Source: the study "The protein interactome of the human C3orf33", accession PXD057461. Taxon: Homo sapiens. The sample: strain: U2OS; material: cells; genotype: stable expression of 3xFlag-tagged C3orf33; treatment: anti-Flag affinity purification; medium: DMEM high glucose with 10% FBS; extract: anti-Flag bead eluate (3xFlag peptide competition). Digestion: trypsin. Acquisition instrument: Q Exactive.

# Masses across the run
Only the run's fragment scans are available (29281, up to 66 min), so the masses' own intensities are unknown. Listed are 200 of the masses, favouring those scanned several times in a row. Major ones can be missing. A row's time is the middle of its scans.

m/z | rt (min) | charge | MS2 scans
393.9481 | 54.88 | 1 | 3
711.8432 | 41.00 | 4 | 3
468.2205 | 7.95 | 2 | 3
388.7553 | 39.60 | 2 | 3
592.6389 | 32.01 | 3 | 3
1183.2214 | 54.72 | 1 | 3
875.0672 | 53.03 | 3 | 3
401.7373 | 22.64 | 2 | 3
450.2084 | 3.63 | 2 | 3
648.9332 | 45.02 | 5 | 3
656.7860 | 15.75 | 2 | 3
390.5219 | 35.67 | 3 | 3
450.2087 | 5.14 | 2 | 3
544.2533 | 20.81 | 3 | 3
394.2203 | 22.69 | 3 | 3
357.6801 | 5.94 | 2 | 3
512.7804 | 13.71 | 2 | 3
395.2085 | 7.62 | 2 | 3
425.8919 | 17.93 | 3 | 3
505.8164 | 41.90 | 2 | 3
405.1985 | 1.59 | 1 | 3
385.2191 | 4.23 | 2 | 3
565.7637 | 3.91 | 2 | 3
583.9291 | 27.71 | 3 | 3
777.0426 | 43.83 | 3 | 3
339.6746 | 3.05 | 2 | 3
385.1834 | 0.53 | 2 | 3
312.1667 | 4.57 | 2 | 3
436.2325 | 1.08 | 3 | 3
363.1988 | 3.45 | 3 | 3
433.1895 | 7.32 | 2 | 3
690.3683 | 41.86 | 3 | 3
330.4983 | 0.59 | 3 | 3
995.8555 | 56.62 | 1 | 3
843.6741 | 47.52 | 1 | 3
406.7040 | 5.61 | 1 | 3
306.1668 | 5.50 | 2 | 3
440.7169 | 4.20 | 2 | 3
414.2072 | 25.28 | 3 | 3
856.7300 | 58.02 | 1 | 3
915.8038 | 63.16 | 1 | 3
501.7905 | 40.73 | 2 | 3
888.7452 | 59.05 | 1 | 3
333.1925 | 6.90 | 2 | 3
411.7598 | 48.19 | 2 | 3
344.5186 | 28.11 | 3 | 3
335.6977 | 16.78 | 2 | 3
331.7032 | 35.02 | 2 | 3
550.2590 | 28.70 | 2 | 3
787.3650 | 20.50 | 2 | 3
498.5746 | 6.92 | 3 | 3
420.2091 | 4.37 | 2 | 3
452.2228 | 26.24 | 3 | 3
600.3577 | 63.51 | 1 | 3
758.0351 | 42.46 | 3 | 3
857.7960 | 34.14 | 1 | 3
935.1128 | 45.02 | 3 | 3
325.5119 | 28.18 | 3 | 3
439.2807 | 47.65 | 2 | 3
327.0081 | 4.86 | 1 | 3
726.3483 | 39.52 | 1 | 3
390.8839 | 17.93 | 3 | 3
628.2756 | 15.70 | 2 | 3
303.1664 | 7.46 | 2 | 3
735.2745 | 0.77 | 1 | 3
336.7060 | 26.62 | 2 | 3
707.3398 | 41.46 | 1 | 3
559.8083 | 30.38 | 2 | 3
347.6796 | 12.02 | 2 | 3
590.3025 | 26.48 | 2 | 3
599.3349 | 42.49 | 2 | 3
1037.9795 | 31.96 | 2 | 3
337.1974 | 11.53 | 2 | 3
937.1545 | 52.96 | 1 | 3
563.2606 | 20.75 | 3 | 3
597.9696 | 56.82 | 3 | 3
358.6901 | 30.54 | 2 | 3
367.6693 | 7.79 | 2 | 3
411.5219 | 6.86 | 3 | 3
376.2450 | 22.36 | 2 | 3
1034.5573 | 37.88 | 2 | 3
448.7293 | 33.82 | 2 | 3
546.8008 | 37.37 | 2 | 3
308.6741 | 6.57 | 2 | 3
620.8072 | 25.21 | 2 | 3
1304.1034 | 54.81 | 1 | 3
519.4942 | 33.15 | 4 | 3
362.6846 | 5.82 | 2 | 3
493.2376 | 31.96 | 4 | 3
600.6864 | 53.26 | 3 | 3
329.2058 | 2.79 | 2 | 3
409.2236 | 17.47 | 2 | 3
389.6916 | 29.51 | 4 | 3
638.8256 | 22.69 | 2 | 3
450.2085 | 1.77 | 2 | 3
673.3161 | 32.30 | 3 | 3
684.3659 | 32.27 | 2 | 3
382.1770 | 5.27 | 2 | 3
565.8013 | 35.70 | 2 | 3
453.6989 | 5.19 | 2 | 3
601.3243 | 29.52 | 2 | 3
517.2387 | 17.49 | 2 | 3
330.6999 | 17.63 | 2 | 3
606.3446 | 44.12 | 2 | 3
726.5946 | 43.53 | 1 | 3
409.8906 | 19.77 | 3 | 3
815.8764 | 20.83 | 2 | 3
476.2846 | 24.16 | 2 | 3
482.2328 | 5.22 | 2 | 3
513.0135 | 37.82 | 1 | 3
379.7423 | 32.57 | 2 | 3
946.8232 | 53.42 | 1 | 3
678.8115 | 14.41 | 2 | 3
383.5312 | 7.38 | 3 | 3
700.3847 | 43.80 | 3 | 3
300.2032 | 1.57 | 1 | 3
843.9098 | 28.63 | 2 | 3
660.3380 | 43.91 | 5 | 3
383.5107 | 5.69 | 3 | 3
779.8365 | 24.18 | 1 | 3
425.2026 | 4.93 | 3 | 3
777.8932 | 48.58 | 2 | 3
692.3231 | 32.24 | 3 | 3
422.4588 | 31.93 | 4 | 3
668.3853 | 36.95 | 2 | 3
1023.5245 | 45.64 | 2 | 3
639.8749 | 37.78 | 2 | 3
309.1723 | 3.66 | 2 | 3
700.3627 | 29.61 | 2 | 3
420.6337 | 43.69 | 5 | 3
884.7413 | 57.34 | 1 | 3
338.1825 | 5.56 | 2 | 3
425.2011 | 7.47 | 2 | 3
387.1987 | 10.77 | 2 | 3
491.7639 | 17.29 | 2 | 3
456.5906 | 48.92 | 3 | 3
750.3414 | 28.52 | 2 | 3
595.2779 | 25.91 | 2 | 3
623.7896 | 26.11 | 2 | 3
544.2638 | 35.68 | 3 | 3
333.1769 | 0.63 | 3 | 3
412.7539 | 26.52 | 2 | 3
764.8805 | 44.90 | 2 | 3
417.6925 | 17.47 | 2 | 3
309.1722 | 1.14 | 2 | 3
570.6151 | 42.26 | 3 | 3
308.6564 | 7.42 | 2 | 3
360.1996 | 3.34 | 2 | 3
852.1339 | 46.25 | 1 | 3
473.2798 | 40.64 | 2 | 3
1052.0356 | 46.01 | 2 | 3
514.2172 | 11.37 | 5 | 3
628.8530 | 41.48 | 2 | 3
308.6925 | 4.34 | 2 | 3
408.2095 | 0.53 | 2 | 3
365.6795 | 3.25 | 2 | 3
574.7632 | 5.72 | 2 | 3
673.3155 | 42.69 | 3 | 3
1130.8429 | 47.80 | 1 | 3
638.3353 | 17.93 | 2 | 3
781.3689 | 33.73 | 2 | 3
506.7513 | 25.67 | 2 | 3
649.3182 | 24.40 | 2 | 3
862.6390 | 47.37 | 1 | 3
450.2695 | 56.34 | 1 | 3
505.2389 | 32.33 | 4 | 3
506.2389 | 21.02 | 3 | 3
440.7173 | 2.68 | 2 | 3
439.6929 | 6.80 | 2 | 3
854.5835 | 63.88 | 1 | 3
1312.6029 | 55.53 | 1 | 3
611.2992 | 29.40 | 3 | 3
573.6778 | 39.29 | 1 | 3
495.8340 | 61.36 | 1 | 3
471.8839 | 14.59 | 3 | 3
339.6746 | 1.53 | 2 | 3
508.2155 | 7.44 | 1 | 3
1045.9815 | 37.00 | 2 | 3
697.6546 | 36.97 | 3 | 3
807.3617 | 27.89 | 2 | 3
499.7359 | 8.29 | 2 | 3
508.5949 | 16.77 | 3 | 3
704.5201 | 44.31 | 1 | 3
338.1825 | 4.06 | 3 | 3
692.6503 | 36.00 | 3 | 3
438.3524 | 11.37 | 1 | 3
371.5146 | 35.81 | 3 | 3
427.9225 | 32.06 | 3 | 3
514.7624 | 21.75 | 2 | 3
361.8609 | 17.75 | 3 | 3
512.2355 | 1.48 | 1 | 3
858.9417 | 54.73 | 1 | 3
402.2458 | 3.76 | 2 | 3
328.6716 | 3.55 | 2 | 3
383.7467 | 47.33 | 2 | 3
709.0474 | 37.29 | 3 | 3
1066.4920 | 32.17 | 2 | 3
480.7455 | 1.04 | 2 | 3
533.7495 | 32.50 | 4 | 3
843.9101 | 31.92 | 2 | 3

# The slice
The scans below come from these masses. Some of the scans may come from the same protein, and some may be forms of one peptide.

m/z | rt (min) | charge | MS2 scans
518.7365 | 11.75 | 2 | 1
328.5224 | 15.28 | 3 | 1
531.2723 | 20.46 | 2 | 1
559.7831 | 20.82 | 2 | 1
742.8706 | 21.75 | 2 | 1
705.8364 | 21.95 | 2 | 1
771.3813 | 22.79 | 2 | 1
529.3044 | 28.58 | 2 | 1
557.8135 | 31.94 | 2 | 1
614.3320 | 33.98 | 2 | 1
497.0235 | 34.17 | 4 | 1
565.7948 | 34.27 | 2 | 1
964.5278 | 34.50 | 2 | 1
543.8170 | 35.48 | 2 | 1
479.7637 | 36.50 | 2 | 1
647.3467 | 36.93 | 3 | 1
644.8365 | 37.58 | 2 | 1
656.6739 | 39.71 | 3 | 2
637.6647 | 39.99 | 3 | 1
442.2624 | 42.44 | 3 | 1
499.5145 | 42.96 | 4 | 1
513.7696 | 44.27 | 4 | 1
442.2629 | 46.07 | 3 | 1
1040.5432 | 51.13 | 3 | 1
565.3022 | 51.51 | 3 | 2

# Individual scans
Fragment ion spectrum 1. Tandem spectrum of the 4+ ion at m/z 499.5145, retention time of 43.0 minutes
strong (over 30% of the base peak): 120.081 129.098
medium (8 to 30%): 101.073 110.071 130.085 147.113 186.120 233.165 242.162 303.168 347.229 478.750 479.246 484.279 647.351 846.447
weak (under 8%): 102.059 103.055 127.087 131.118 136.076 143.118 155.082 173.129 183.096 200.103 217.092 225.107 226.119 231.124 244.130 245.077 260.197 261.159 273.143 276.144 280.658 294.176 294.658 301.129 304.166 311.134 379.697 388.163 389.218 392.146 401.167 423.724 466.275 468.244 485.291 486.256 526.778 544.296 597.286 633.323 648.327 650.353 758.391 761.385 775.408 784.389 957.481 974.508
Explained peaks:
- 147.113: y1
- 260.197: y2
- 347.229: y3
- 647.351: y5
- 775.408: y6
- 846.447: y7
- 423.724: y7++
- 974.508: y8
- 544.296: y9++
- 486.256: b4
- 633.323: b5
- 761.385: b6
- 130.085: y1-NH3
- 466.275: y4-H2O
- 379.697: y6-NH3++
- 957.481: y8-NH3
- 478.750: y8-H2O++
- 479.246: y8-NH3++
- 468.244: b4-H2O
- 200.103: int(QA)
- 233.165: int(FL-CO)
- 244.130: int(KD)
- 245.077: int(DE)
- 261.159: int(FL)
- 301.129: int(YH)
- 388.163: int(YHS)
- 389.218: int(QFL)
- 392.146: int(DEF)
- 110.071: imm. H
- 120.081: imm. F
- 136.076: imm. Y
Putative IDs:
  IKDEFQFLQAQYHSLK (confidence 0.99)

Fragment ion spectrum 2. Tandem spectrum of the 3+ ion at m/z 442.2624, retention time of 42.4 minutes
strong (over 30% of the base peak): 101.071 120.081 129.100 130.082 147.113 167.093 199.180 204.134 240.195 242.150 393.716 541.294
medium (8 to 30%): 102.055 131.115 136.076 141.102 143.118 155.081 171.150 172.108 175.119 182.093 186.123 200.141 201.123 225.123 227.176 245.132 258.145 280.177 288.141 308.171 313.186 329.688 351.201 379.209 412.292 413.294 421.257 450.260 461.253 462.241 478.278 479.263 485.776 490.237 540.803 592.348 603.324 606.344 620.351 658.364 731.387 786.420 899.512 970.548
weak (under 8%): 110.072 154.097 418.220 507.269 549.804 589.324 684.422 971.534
Explained peaks:
- 147.113: y1
- 204.134: y2
- 351.201: y3
- 479.263: y4
- 592.348: y5
- 786.420: y6
- 393.716: y6++
- 899.512: y7
- 450.260: y7++
- 970.548: y8
- 485.776: y8++
- 549.804: y9++
- 606.344: y10++
- 227.176: b2
- 186.123: y2-H2O
- 461.253: y4-H2O
- 462.241: y4-NH3
- 541.294: y9-NH3++
- 199.180: a2
- 313.186: int(LQA)
- 379.209: int(ALH[Carbamidomethyl])
- 421.257: int(LH[Carbamidomethyl]L)
- 507.269: int(QALH[Carbamidomethyl])
- 101.071: imm. Q
- 110.072: imm. H
- 120.081: imm. F
Putative IDs:
  ILQALH[Carbamidomethyl]LQFGK (confidence 0.90)

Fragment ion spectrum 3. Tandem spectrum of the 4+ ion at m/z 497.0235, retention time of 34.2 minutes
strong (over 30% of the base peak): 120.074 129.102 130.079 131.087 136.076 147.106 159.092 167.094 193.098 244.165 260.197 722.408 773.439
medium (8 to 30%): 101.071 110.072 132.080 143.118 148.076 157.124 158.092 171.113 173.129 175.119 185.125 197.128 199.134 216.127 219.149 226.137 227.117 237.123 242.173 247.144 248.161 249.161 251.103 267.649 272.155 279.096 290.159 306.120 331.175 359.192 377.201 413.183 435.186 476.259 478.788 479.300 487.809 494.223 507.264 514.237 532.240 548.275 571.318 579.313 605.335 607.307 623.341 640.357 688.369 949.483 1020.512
Explained peaks:
- 260.197: y2
- 773.439: y7
- 640.357: y11++
- 494.223: b4
- 607.307: b5
- 129.102: y1-H2O
- 688.369: b6-H2O
- 579.313: a5
- 101.071: imm. Q
- 110.072: imm. H
- 136.076: imm. Y
Putative IDs:
  SKDYIVALQH[Carbamidomethyl]PVTTDIK (confidence 0.35)

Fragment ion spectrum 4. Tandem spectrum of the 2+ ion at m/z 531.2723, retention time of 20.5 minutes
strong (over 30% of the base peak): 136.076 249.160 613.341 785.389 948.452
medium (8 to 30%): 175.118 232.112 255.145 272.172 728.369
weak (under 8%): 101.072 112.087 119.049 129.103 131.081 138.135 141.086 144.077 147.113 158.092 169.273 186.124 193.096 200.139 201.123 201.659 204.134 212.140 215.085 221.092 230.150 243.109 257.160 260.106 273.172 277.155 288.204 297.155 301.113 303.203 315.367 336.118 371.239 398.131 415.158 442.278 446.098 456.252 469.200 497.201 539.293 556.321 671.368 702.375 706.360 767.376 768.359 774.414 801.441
Explained peaks:
- 175.118: y1
- 272.172: y2
- 371.239: y3
- 442.278: y4
- 556.321: y5
- 613.341: y6
- 728.369: y7
- 785.389: y8
- 948.452: y9
- 277.155: b2
- 158.092: y1-NH3
- 255.145: y2-NH3
- 539.293: y5-NH3
- 767.376: y8-H2O
- 768.359: y8-NH3
- 249.160: a2
- 193.096: int(YG-CO)
- 221.092: int(YG)
- 243.109: int(GNA)
- 336.118: int(YGD)
- 112.087: imm. R-NH3
- 136.076: imm. Y
Putative IDs:
  IYGDGNAVPR (confidence 0.99)

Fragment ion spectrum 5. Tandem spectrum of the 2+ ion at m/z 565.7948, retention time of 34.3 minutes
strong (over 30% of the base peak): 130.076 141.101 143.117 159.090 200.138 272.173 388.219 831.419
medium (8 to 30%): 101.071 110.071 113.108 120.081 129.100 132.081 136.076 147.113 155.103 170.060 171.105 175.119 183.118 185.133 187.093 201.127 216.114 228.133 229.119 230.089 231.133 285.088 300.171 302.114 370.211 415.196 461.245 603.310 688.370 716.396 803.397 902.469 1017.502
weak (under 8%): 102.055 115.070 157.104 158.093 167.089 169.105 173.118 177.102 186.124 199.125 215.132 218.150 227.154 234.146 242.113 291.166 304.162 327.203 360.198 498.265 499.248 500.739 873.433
Explained peaks:
- 147.113: y1
- 234.146: y2
- 291.166: y3
- 388.219: y4
- 603.310: y6
- 716.396: y7
- 831.419: y8
- 1017.502: y9
- 300.171: b2
- 415.196: b3
- 370.211: y4-H2O
- 498.265: y5-H2O
- 499.248: y5-NH3
- 500.739: y9-NH3++
- 272.173: a2
- 242.113: int(PGS)
- 101.071: imm. Q
- 159.090: imm. W
Putative IDs:
  IWDISQPGSK (confidence 0.99)

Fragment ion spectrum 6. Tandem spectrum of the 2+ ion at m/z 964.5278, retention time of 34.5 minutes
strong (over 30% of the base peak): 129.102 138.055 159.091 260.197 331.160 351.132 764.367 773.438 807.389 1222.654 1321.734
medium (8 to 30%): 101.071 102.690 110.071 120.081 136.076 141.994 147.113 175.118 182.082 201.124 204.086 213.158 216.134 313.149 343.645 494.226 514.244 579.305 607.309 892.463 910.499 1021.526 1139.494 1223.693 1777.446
Explained peaks:
- 147.113: y1
- 260.197: y2
- 773.438: y7
- 910.499: y8
- 1321.734: y12
- 216.134: b2
- 331.160: b3
- 494.226: b4
- 607.309: b5
- 129.102: y1-H2O
- 1021.526: y9-NH3
- 313.149: b3-H2O
- 101.071: imm. Q
- 110.071: imm. H
- 136.076: imm. Y
Putative IDs:
  SKDYIVALQHPVTTDIK (confidence 0.99)

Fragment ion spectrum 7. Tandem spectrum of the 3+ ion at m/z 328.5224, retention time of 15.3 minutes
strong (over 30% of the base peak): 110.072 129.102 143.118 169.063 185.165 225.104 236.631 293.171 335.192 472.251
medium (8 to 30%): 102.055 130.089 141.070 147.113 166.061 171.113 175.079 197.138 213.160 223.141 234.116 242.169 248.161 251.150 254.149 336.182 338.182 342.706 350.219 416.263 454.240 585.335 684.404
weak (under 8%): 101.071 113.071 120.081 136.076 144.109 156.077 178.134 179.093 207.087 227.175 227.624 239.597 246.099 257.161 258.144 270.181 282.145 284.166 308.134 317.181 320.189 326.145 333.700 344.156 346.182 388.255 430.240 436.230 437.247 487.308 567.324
Explained peaks:
- 147.113: y1
- 248.161: y2
- 335.192: y3
- 472.251: y4
- 236.631: y4++
- 585.335: y5
- 293.171: y5++
- 684.404: y6
- 342.706: y6++
- 129.102: y1-H2O
- 130.089: y1-NH3
- 317.181: y3-H2O
- 454.240: y4-H2O
- 227.624: y4-H2O++
- 567.324: y5-H2O
- 284.166: y5-H2O++
- 333.700: y6-H2O++
- 169.063: b2-H2O
- 282.145: b3-H2O
- 102.055: a1
- 143.118: int(GI-CO)
- 171.113: int(GI)
- 185.165: int(IV-CO)
- 213.160: int(IV)
- 251.150: int(LH)
- 270.181: int(GIV)
- 308.134: int(HST-H2O)
- 326.145: int(HST)
- 338.182: int(LHS)
- 350.219: int(VLH)
- 110.072: imm. H
Putative IDs:
  EGIVLHSTK (confidence 0.99)

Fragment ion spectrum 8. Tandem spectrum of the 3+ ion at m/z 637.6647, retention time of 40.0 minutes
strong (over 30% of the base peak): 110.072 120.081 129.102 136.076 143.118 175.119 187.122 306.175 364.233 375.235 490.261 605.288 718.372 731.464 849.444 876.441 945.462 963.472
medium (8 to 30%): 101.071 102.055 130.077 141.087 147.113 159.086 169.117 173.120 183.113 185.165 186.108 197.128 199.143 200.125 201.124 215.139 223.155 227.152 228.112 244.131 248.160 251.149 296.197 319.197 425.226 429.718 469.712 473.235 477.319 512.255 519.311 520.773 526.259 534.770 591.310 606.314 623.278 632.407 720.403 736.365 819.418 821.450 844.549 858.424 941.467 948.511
Explained peaks:
- 175.119: y1
- 375.235: y3
- 490.261: y4
- 605.288: y5
- 718.372: y6
- 819.418: y7
- 876.441: y8
- 963.472: y9
- 364.233: b3
- 477.319: b4
- 720.403: b7
- 849.444: b8
- 425.226: b8++
- 948.511: b9
- 473.235: y4-NH3
- 858.424: y8-H2O
- 429.718: y8-H2O++
- 945.462: y9-H2O
- 821.450: a8
- 183.113: int(SI-H2O)
- 197.128: int(TI-H2O)
- 201.124: int(SI)
- 215.139: int(TI)
- 223.155: int(LH-CO)
- 244.131: int(VSG)
- 251.149: int(LH)
- 102.055: imm. E
- 110.072: imm. H
Putative IDs:
  ILHIEGGEVSGTIDDSIR (confidence 0.99)

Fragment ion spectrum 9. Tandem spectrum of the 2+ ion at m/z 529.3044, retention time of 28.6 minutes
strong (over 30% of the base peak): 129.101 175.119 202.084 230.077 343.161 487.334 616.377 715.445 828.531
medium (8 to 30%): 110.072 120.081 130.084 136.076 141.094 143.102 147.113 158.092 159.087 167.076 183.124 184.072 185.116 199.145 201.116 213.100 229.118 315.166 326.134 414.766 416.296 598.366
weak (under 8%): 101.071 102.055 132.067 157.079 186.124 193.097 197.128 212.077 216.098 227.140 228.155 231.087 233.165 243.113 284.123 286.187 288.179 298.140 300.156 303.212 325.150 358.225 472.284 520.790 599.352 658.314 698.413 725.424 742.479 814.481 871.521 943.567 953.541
Explained peaks:
- 175.119: y1
- 303.212: y2
- 416.296: y3
- 487.334: y4
- 616.377: y5
- 715.445: y6
- 358.225: y6++
- 828.531: y7
- 414.766: y7++
- 943.567: y8
- 472.284: y8++
- 230.077: b2
- 343.161: b3
- 158.092: y1-NH3
- 286.187: y2-NH3
- 598.366: y5-H2O
- 599.352: y5-NH3
- 698.413: y6-NH3
- 325.150: b3-H2O
- 326.134: b3-NH3
- 202.084: a2
- 315.166: a3
- 520.790: p-NH3++
- 229.118: int(DL)
- 300.156: int(VEA)
- 102.055: imm. E
Putative IDs:
  NDLVEALKR (confidence 0.99)

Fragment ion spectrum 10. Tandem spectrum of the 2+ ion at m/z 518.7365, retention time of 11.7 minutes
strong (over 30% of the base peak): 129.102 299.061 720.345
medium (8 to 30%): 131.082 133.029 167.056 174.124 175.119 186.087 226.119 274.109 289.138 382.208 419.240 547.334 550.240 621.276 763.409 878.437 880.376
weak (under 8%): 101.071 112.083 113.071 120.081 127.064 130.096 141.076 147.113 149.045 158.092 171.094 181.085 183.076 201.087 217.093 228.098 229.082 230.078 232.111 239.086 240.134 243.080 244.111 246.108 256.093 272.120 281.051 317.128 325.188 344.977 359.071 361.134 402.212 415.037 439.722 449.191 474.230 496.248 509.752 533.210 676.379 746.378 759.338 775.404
Explained peaks:
- 175.119: y1
- 449.191: y3
- 550.240: y4
- 621.276: y5
- 720.345: y6
- 880.376: y7
- 317.128: b2
- 158.092: y1-NH3
- 533.210: y4-NH3
- 129.102: a1
Putative IDs:
  [Carbamidomethyl]-VC[Carbamidomethyl]VATC[Carbamidomethyl]NR (confidence 0.90)

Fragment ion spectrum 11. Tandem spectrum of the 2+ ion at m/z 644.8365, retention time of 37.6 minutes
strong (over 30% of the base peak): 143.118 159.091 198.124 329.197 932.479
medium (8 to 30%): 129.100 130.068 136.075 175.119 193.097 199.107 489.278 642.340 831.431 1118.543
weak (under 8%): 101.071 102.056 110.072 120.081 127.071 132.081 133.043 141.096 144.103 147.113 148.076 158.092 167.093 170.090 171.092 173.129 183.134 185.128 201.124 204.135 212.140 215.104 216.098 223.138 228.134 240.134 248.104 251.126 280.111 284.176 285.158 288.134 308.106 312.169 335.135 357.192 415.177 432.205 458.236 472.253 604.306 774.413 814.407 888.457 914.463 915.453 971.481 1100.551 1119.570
Explained peaks: nothing assigned
Putative IDs: none found

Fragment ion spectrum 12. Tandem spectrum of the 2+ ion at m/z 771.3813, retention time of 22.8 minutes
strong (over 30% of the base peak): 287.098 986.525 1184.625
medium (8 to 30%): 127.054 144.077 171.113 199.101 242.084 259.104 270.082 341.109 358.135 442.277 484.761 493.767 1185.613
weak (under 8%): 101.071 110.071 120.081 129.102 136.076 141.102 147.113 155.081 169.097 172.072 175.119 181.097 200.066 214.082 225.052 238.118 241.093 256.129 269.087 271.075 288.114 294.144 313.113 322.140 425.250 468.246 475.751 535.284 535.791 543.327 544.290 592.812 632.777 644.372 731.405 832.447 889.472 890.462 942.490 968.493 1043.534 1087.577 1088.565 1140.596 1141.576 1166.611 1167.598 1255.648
Explained peaks:
- 175.119: y1
- 442.277: y4
- 543.327: y5
- 644.372: y6
- 731.405: y7
- 832.447: y8
- 889.472: y9
- 986.525: y10
- 493.767: y10++
- 1087.577: y11
- 544.290: y11++
- 1184.625: y12
- 592.812: y12++
- 172.072: b1
- 287.098: b2
- 358.135: b3
- 425.250: y4-NH3
- 484.761: y10-H2O++
- 535.284: y11-H2O++
- 1166.611: y12-H2O
- 1167.598: y12-NH3
- 269.087: b2-H2O
- 341.109: b3-NH3
- 144.077: a1
- 259.104: a2
- 141.102: int(AP-CO)
- 155.081: int(PG)
- 169.097: int(AP)
- 171.113: int(GL)
- 238.118: int(TPG-H2O)
- 256.129: int(TPG)
Putative IDs:
  [Carbamidomethyl]-NDAPTPGTSTTPGLR (confidence 0.85)

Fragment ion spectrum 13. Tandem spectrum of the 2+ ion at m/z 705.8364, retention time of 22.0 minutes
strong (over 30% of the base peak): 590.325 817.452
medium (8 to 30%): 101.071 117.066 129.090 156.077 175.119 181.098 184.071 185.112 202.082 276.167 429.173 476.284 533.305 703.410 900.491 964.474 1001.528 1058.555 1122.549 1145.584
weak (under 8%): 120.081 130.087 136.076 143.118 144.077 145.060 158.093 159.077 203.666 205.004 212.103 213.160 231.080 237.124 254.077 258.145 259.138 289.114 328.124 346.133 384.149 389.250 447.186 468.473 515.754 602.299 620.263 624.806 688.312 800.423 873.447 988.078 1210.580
Explained peaks:
- 175.119: y1
- 276.167: y2
- 389.250: y3
- 476.284: y4
- 533.305: y5
- 590.325: y6
- 703.410: y7
- 817.452: y8
- 1122.549: y11
- 145.060: b1
- 202.082: b2
- 289.114: b3
- 346.133: b4
- 447.186: b5
- 158.093: y1-NH3
- 259.138: y2-NH3
- 800.423: y8-NH3
- 900.491: y9-CH4SO
- 1058.555: y11-CH4SO
- 1145.584: y12-CH4SO
- 624.806: y13-H2O++
- 184.071: b2-H2O
- 328.124: b4-H2O
- 429.173: b5-H2O
- 117.066: a1
- 159.077: int(GT)
- 258.145: int(GSL)
Putative IDs:
  [Carbamidomethyl]-SGSGTM[Oxidation]NLGGSLTR (confidence 0.90)

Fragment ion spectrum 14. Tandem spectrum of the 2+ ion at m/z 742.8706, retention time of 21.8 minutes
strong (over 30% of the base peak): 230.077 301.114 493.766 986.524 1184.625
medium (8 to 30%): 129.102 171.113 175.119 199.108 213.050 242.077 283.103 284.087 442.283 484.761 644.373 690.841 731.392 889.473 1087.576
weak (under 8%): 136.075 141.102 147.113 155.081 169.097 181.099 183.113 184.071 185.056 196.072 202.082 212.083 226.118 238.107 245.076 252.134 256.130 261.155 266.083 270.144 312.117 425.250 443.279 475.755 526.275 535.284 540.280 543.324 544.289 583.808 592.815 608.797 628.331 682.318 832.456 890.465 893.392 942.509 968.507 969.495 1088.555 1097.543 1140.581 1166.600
Relative to scan 12, the neutral mass is about 57.02 Da lighter. Shared peaks include that scan's y8, y9, y10, y10++, y11, y11++, y12 and y12++. Moved by the same mass: scan 12's b2 to 230.077, b3 to 301.114.
Explained peaks:
- 175.119: y1
- 543.324: y5
- 644.373: y6
- 832.456: y8
- 889.473: y9
- 986.524: y10
- 493.766: y10++
- 1087.576: y11
- 544.289: y11++
- 1184.625: y12
- 592.815: y12++
- 628.331: y13++
- 230.077: b2
- 301.114: b3
- 425.250: y4-NH3
- 968.507: y10-H2O
- 969.495: y10-NH3
- 484.761: y10-H2O++
- 535.284: y11-H2O++
- 583.808: y12-H2O++
- 213.050: b2-NH3
- 283.103: b3-H2O
- 284.087: b3-NH3
- 202.082: a2
- 141.102: int(AP-CO)
- 155.081: int(PG)
- 169.097: int(AP)
- 171.113: int(GL)
- 199.108: int(PT)
- 252.134: int(APT-H2O)
- 256.130: int(TPG)
- 270.144: int(APT)
Putative IDs:
  NDAPTPGTSTTPGLR (confidence 0.99)

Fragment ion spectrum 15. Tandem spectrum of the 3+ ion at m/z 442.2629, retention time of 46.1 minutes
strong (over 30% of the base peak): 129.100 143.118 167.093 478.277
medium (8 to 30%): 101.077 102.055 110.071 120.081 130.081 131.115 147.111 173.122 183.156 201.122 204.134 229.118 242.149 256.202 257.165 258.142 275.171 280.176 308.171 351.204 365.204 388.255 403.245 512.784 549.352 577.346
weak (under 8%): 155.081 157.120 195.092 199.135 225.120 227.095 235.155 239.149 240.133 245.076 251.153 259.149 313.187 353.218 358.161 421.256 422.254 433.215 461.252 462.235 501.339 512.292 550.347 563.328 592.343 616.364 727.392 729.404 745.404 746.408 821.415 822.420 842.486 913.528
The same precursor as scan 2, but 4 min later. A modification may sit on another residue here, which would move the fragments between the two sites. The peaks in common include scan 2's y1, y2, y3 and y5.
Explained peaks:
- 147.111: y1
- 204.134: y2
- 351.204: y3
- 240.133: y4++
- 592.343: y5
- 729.404: y6
- 365.204: y6++
- 842.486: y7
- 913.528: y8
- 461.252: y4-H2O
- 462.235: y4-NH3
- 512.784: y9-NH3++
- 143.118: a1
- 256.202: a2
- 313.187: int(LQA)
- 110.071: imm. H
- 120.081: imm. F
Putative IDs:
  [Carbamidomethyl]-ILQALHLQFGK (confidence 0.70)

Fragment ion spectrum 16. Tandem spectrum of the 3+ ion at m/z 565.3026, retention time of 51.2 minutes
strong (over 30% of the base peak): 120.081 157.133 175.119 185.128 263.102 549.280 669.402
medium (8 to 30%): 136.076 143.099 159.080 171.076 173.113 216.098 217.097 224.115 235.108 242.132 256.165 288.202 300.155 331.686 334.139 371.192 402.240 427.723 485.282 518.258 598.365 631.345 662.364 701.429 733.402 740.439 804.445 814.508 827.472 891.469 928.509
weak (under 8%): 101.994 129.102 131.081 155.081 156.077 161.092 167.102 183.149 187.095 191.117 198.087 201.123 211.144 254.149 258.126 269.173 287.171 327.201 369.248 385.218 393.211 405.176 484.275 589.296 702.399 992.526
Explained peaks:
- 175.119: y1
- 288.202: y2
- 549.280: y4
- 662.364: y5
- 331.686: y5++
- 733.402: y6
- 804.445: y7
- 891.469: y8
- 992.526: y9
- 263.102: b2
- 334.139: b3
- 518.258: b5
- 631.345: b6
- 385.218: y3-NH3
- 485.282: y4-CH4SO
- 598.365: y5-CH4SO
- 669.402: y6-CH4SO
- 740.439: y7-CH4SO
- 827.472: y8-CH4SO
- 235.108: a2
- 157.133: int(AL-CO)
- 185.128: int(AL)
- 256.165: int(ALA)
- 300.155: int(DAL)
- 369.248: int(ALAL)
- 371.192: int(DALA)
- 120.081: imm. F
Putative IDs:
  FDALALATSAALM[Oxidation]NIR (confidence 0.99)

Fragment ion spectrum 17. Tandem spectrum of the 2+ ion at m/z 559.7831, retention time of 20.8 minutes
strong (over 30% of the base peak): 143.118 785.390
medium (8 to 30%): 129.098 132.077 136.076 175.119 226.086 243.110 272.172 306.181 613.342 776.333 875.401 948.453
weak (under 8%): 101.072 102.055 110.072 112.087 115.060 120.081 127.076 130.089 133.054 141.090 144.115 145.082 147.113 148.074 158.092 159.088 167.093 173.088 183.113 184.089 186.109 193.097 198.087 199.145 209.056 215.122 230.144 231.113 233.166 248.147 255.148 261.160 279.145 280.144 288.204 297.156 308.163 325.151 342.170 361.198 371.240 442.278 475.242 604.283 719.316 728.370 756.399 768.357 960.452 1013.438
Relative to scan 4, the neutral mass is about 57.02 Da heavier. Shared peaks include scan 4's y1, y2, y3, y4, y6, y7, y8 and y9.
Explained peaks:
- 175.119: y1
- 272.172: y2
- 371.240: y3
- 442.278: y4
- 613.342: y6
- 728.370: y7
- 785.390: y8
- 948.453: y9
- 158.092: y1-NH3
- 255.148: y2-NH3
- 768.357: y8-NH3
- 143.118: a1
- 306.181: a2
- 243.110: int(GNA)
- 112.087: imm. R-NH3
- 136.076: imm. Y
Putative IDs:
  [Carbamidomethyl]-IYGDGNAVPR (confidence 0.85)

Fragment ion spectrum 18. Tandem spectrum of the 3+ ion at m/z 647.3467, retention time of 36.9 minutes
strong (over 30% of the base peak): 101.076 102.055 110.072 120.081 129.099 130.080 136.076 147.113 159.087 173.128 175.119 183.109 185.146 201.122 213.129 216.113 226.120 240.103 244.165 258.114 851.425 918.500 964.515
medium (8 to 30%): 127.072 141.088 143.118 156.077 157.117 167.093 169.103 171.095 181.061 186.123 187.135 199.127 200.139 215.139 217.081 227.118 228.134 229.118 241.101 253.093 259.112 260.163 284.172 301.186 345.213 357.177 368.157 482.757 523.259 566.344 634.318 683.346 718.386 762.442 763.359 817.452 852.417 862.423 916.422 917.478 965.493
Explained peaks:
- 147.113: y1
- 244.165: y2
- 634.318: y6
- 763.359: y7
- 862.423: y8
- 851.425: b7
- 964.515: b8
- 482.757: b8++
- 102.055: imm. E
- 110.072: imm. H
Putative IDs:
  KLHDEDLLLVEGM[Oxidation]SVPK as its M+1 isotope (confidence 0.90)

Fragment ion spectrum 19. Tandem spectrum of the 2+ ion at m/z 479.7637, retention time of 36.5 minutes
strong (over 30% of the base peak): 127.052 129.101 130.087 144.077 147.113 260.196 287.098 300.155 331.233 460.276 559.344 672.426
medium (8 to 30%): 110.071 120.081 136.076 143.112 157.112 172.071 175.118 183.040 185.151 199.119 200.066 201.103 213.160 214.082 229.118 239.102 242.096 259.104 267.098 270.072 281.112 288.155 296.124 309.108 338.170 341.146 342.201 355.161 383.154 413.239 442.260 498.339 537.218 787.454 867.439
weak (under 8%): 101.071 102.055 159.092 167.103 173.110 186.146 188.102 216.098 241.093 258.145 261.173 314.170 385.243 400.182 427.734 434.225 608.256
Explained peaks:
- 147.113: y1
- 260.196: y2
- 331.233: y3
- 460.276: y4
- 559.344: y5
- 672.426: y6
- 787.454: y7
- 172.071: b1
- 287.098: b2
- 400.182: b3
- 129.101: y1-H2O
- 130.087: y1-NH3
- 270.072: b2-NH3
- 383.154: b3-NH3
- 144.077: a1
- 259.104: a2
- 213.160: int(LV)
- 229.118: int(DL)
- 300.155: int(VEA)
- 314.170: int(EAL)
- 342.201: int(LVE)
- 413.239: int(LVEA)
- 102.055: imm. E
Putative IDs:
  [Carbamidomethyl]-NDLVEALK (confidence 0.85)

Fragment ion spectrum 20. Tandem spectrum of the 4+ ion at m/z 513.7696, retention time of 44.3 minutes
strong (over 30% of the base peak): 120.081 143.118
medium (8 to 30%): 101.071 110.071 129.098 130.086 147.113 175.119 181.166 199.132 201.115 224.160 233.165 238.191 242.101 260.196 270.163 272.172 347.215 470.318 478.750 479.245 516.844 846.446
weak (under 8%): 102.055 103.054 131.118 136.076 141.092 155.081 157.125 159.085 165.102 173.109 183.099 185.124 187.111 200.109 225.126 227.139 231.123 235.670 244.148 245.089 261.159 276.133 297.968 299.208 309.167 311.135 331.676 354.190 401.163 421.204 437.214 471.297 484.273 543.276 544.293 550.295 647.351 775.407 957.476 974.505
Compared with scan 1, this peptide measures about 57.02 Da heavier. Shared peaks include that scan's y1, y2, y5, y6, y7, y8 and y9++. Moved by the same mass: that scan's b4 to 543.276.
Explained peaks:
- 147.113: y1
- 260.196: y2
- 647.351: y5
- 775.407: y6
- 846.446: y7
- 974.505: y8
- 544.293: y9++
- 299.208: b2
- 543.276: b4
- 130.086: y1-NH3
- 957.476: y8-NH3
- 478.750: y8-H2O++
- 479.245: y8-NH3++
- 143.118: a1
- 233.165: int(FL-CO)
- 261.159: int(FL)
- 276.133: int(FQ)
- 101.071: imm. Q
- 102.055: imm. E
- 110.071: imm. H
- 120.081: imm. F
- 136.076: imm. Y
Putative IDs:
  [Carbamidomethyl]-IKDEFQFLQAQYHSLK (confidence 0.65)

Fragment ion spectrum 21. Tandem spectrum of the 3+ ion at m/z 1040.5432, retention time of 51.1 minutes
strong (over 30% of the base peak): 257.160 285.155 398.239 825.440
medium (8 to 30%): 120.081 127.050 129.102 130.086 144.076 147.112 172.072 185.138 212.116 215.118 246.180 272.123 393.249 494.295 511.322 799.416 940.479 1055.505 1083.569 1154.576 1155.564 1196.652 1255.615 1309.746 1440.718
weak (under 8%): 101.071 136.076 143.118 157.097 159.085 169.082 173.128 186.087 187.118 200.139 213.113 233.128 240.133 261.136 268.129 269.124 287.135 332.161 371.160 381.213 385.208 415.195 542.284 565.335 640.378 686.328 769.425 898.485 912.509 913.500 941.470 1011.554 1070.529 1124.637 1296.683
Explained peaks:
- 147.112: y1
- 246.180: y2
- 393.249: y3
- 494.295: y4
- 565.335: y5
- 825.440: y7
- 940.479: y8
- 1055.505: y9
- 1154.576: y10
- 1255.615: y11
- 1440.718: y13
- 172.072: b1
- 285.155: b2
- 398.239: b3
- 511.322: b4
- 1083.569: b9
- 542.284: b9++
- 1196.652: b10
- 1309.746: b11
- 129.102: y1-H2O
- 130.086: y1-NH3
- 268.129: b2-NH3
- 381.213: b3-NH3
- 144.076: a1
- 257.160: a2
- 157.097: int(VG)
- 186.087: int(GQ)
- 269.124: int(GQT-H2O)
- 272.123: int(VGD)
- 287.135: int(GQT)
- 332.161: int(PYA)
- 385.208: int(LVGD)
- 101.071: imm. Q
- 120.081: imm. F
- 136.076: imm. Y
Putative IDs:
  [Carbamidomethyl]-NIILEEGKEILVGDVGQTVDDPYATFVK (confidence 0.90)

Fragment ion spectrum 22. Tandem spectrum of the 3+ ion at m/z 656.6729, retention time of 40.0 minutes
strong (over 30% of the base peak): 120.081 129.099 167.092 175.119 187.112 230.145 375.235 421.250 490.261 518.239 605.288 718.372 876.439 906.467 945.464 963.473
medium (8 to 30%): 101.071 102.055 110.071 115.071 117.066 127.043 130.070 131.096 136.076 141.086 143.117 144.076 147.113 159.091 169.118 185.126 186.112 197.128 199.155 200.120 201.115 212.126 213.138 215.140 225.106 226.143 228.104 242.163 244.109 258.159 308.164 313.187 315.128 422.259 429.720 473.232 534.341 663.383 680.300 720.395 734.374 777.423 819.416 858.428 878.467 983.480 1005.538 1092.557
Explained peaks:
- 175.119: y1
- 375.235: y3
- 490.261: y4
- 605.288: y5
- 718.372: y6
- 819.416: y7
- 876.439: y8
- 963.473: y9
- 421.250: b3
- 534.341: b4
- 663.383: b5
- 777.423: b7
- 906.467: b8
- 1005.538: b9
- 1092.557: b10
- 473.232: y4-NH3
- 858.428: y8-H2O
- 429.720: y8-H2O++
- 945.464: y9-H2O
- 878.467: a8
- 197.128: int(TI-H2O)
- 215.140: int(TI)
- 102.055: imm. E
- 110.071: imm. H
Putative IDs:
  ILH[Carbamidomethyl]IEGGEVSGTIDDSIR (confidence 0.35)
  [Carbamidomethyl]-ILHIEGGEVSGTIDDSIR (confidence 0.35)
Same sequence; the site is what is uncertain.

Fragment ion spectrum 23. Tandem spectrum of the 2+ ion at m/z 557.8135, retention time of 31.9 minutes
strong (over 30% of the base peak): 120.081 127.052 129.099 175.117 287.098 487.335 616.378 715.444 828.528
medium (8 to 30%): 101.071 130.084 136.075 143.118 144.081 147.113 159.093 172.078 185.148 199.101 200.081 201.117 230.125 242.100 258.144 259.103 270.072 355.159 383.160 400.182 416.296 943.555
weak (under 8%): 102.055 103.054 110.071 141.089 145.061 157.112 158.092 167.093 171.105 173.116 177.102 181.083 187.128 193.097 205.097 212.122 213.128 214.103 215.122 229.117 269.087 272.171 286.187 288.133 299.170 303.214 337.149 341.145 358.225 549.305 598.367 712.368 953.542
Relative to scan 9, the neutral mass is about 57.02 Da heavier. The peaks in common include scan 9's y2, y3, y4, y5, y6, y6++, y7 and y8. Shifted by that mass: that scan's b2 to 287.098, b3 to 400.182.
Explained peaks:
- 175.117: y1
- 303.214: y2
- 416.296: y3
- 487.335: y4
- 616.378: y5
- 715.444: y6
- 358.225: y6++
- 828.528: y7
- 943.555: y8
- 287.098: b2
- 400.182: b3
- 158.092: y1-NH3
- 286.187: y2-NH3
- 598.367: y5-H2O
- 269.087: b2-H2O
- 270.072: b2-NH3
- 383.160: b3-NH3
- 259.103: a2
- 549.305: p-NH3++
- 229.117: int(DL)
- 102.055: imm. E
Putative IDs:
  [Carbamidomethyl]-NDLVEALKR (confidence 0.80)

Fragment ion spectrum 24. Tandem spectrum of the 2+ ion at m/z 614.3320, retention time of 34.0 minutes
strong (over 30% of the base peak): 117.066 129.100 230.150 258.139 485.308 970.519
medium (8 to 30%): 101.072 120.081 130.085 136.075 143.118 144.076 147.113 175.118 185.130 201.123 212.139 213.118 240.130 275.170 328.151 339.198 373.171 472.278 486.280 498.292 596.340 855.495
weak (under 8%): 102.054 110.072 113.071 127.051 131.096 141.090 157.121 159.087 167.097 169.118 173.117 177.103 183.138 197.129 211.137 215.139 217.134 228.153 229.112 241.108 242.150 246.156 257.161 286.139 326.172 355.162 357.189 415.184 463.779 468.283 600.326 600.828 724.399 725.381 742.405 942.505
Explained peaks:
- 147.113: y1
- 275.170: y2
- 485.308: y4
- 742.405: y6
- 855.495: y7
- 970.519: y8
- 373.171: b3
- 130.085: y1-NH3
- 257.161: y2-H2O
- 468.283: y4-NH3
- 596.340: y5-H2O
- 724.399: y6-H2O
- 725.381: y6-NH3
- 355.162: b3-H2O
- 117.066: a1
- 230.150: a2
- 242.150: int(LQ)
- 101.072: imm. Q
- 102.054: imm. E
Putative IDs:
  [Carbamidomethyl]-SIDLQEPLQK (confidence 0.65)

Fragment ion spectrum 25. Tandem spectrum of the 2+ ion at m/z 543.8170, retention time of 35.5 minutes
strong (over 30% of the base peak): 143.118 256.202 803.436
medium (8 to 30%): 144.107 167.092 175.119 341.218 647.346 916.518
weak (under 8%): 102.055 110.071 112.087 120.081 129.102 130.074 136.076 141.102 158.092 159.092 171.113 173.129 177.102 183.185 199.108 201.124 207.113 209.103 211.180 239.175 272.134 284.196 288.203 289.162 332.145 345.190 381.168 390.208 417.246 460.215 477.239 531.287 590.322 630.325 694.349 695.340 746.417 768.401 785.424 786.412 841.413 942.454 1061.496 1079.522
Explained peaks:
- 175.119: y1
- 289.162: y3
- 390.208: y4
- 477.239: y5
- 590.322: y6
- 647.346: y7
- 746.417: y8
- 803.436: y9
- 916.518: y10
- 171.113: b1
- 284.196: b2
- 341.218: b3
- 158.092: y1-NH3
- 272.134: y3-NH3
- 460.215: y5-NH3
- 630.325: y7-NH3
- 785.424: y9-H2O
- 786.412: y9-NH3
- 143.118: a1
- 256.202: a2
- 173.129: int(IS-CO)
- 201.124: int(IS)
- 112.087: imm. R-NH3
Putative IDs:
  [Carbamidomethyl]-ILGVGISTGGR (confidence 0.85)

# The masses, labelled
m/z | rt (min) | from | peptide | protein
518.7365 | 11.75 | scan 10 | [Carbamidomethyl]-VC[Carbamidomethyl]VATC[Carbamidomethyl]NR | GNE
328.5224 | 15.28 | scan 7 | EGIVLHSTK | GNE
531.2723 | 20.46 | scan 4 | IYGDGNAVPR | GNE
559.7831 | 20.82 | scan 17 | [Carbamidomethyl]-IYGDGNAVPR | GNE
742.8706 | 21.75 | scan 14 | NDAPTPGTSTTPGLR | TLE3
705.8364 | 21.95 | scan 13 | [Carbamidomethyl]-SGSGTM[Oxidation]NLGGSLTR | CAPZB
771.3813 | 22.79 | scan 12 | [Carbamidomethyl]-NDAPTPGTSTTPGLR | TLE3
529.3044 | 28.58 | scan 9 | NDLVEALKR | CAPZB
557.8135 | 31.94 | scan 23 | [Carbamidomethyl]-NDLVEALKR (uncertain) | CAPZB, if the peptide is right
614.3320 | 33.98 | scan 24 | [Carbamidomethyl]-SIDLQEPLQK (uncertain) | GNE, if the peptide is right
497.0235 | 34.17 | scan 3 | SKDYIVALQH[Carbamidomethyl]PVTTDIK (only a guess) | GNE, if the peptide is right
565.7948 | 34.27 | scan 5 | IWDISQPGSK | TLE3
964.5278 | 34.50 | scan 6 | SKDYIVALQHPVTTDIK | GNE
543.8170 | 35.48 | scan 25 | [Carbamidomethyl]-ILGVGISTGGR | GNE
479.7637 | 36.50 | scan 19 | [Carbamidomethyl]-NDLVEALK | CAPZB
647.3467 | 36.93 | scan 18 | KLHDEDLLLVEGM[Oxidation]SVPK as its M+1 isotope | GNE
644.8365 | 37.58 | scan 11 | unassigned | -
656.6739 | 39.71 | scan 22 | ILH[Carbamidomethyl]IEGGEVSGTIDDSIR (only a guess) | GNE, if the peptide is right
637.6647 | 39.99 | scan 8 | ILHIEGGEVSGTIDDSIR | GNE
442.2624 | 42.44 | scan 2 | ILQALH[Carbamidomethyl]LQFGK | GNE
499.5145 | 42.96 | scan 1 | IKDEFQFLQAQYHSLK | TLE3
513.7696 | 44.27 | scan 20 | [Carbamidomethyl]-IKDEFQFLQAQYHSLK (uncertain) | TLE3, if the peptide is right
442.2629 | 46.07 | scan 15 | [Carbamidomethyl]-ILQALHLQFGK (uncertain) | GNE, if the peptide is right
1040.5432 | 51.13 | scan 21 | [Carbamidomethyl]-NIILEEGKEILVGDVGQTVDDPYATFVK | CFL1
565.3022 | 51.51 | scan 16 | FDALALATSAALM[Oxidation]NIR | GNE

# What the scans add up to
- Scans 1, 5, 12 and 14: 3 peptides of Transducin-like enhancer protein 3 (TLE3, Q04726). These scans cover residues 29-44, 324-338 and 511-520 of its 772 residues. Scan 20 may belong here too.
- Scans 2, 4, 6, 7, 8, 10, 16, 17, 18 and 25: 9 peptides of Bifunctional UDP-N-acetylglucosamine 2-epimerase/N-acetylmannosamine kinase (GNE, Q9Y223). These scans cover residues 12-19, 114-147, 211-227, 343-353, 360-369, 467-477, 482-490 and 602-618 of its 722 residues. Scans 3, 15, 22 and 24 may belong here too.
- Scans 9, 13 and 19: 3 peptides of F-actin-capping protein subunit beta (CAPZB, P47756). These scans cover residues 182-195 and 260-268 of its 272 residues. Scan 23 may belong here too.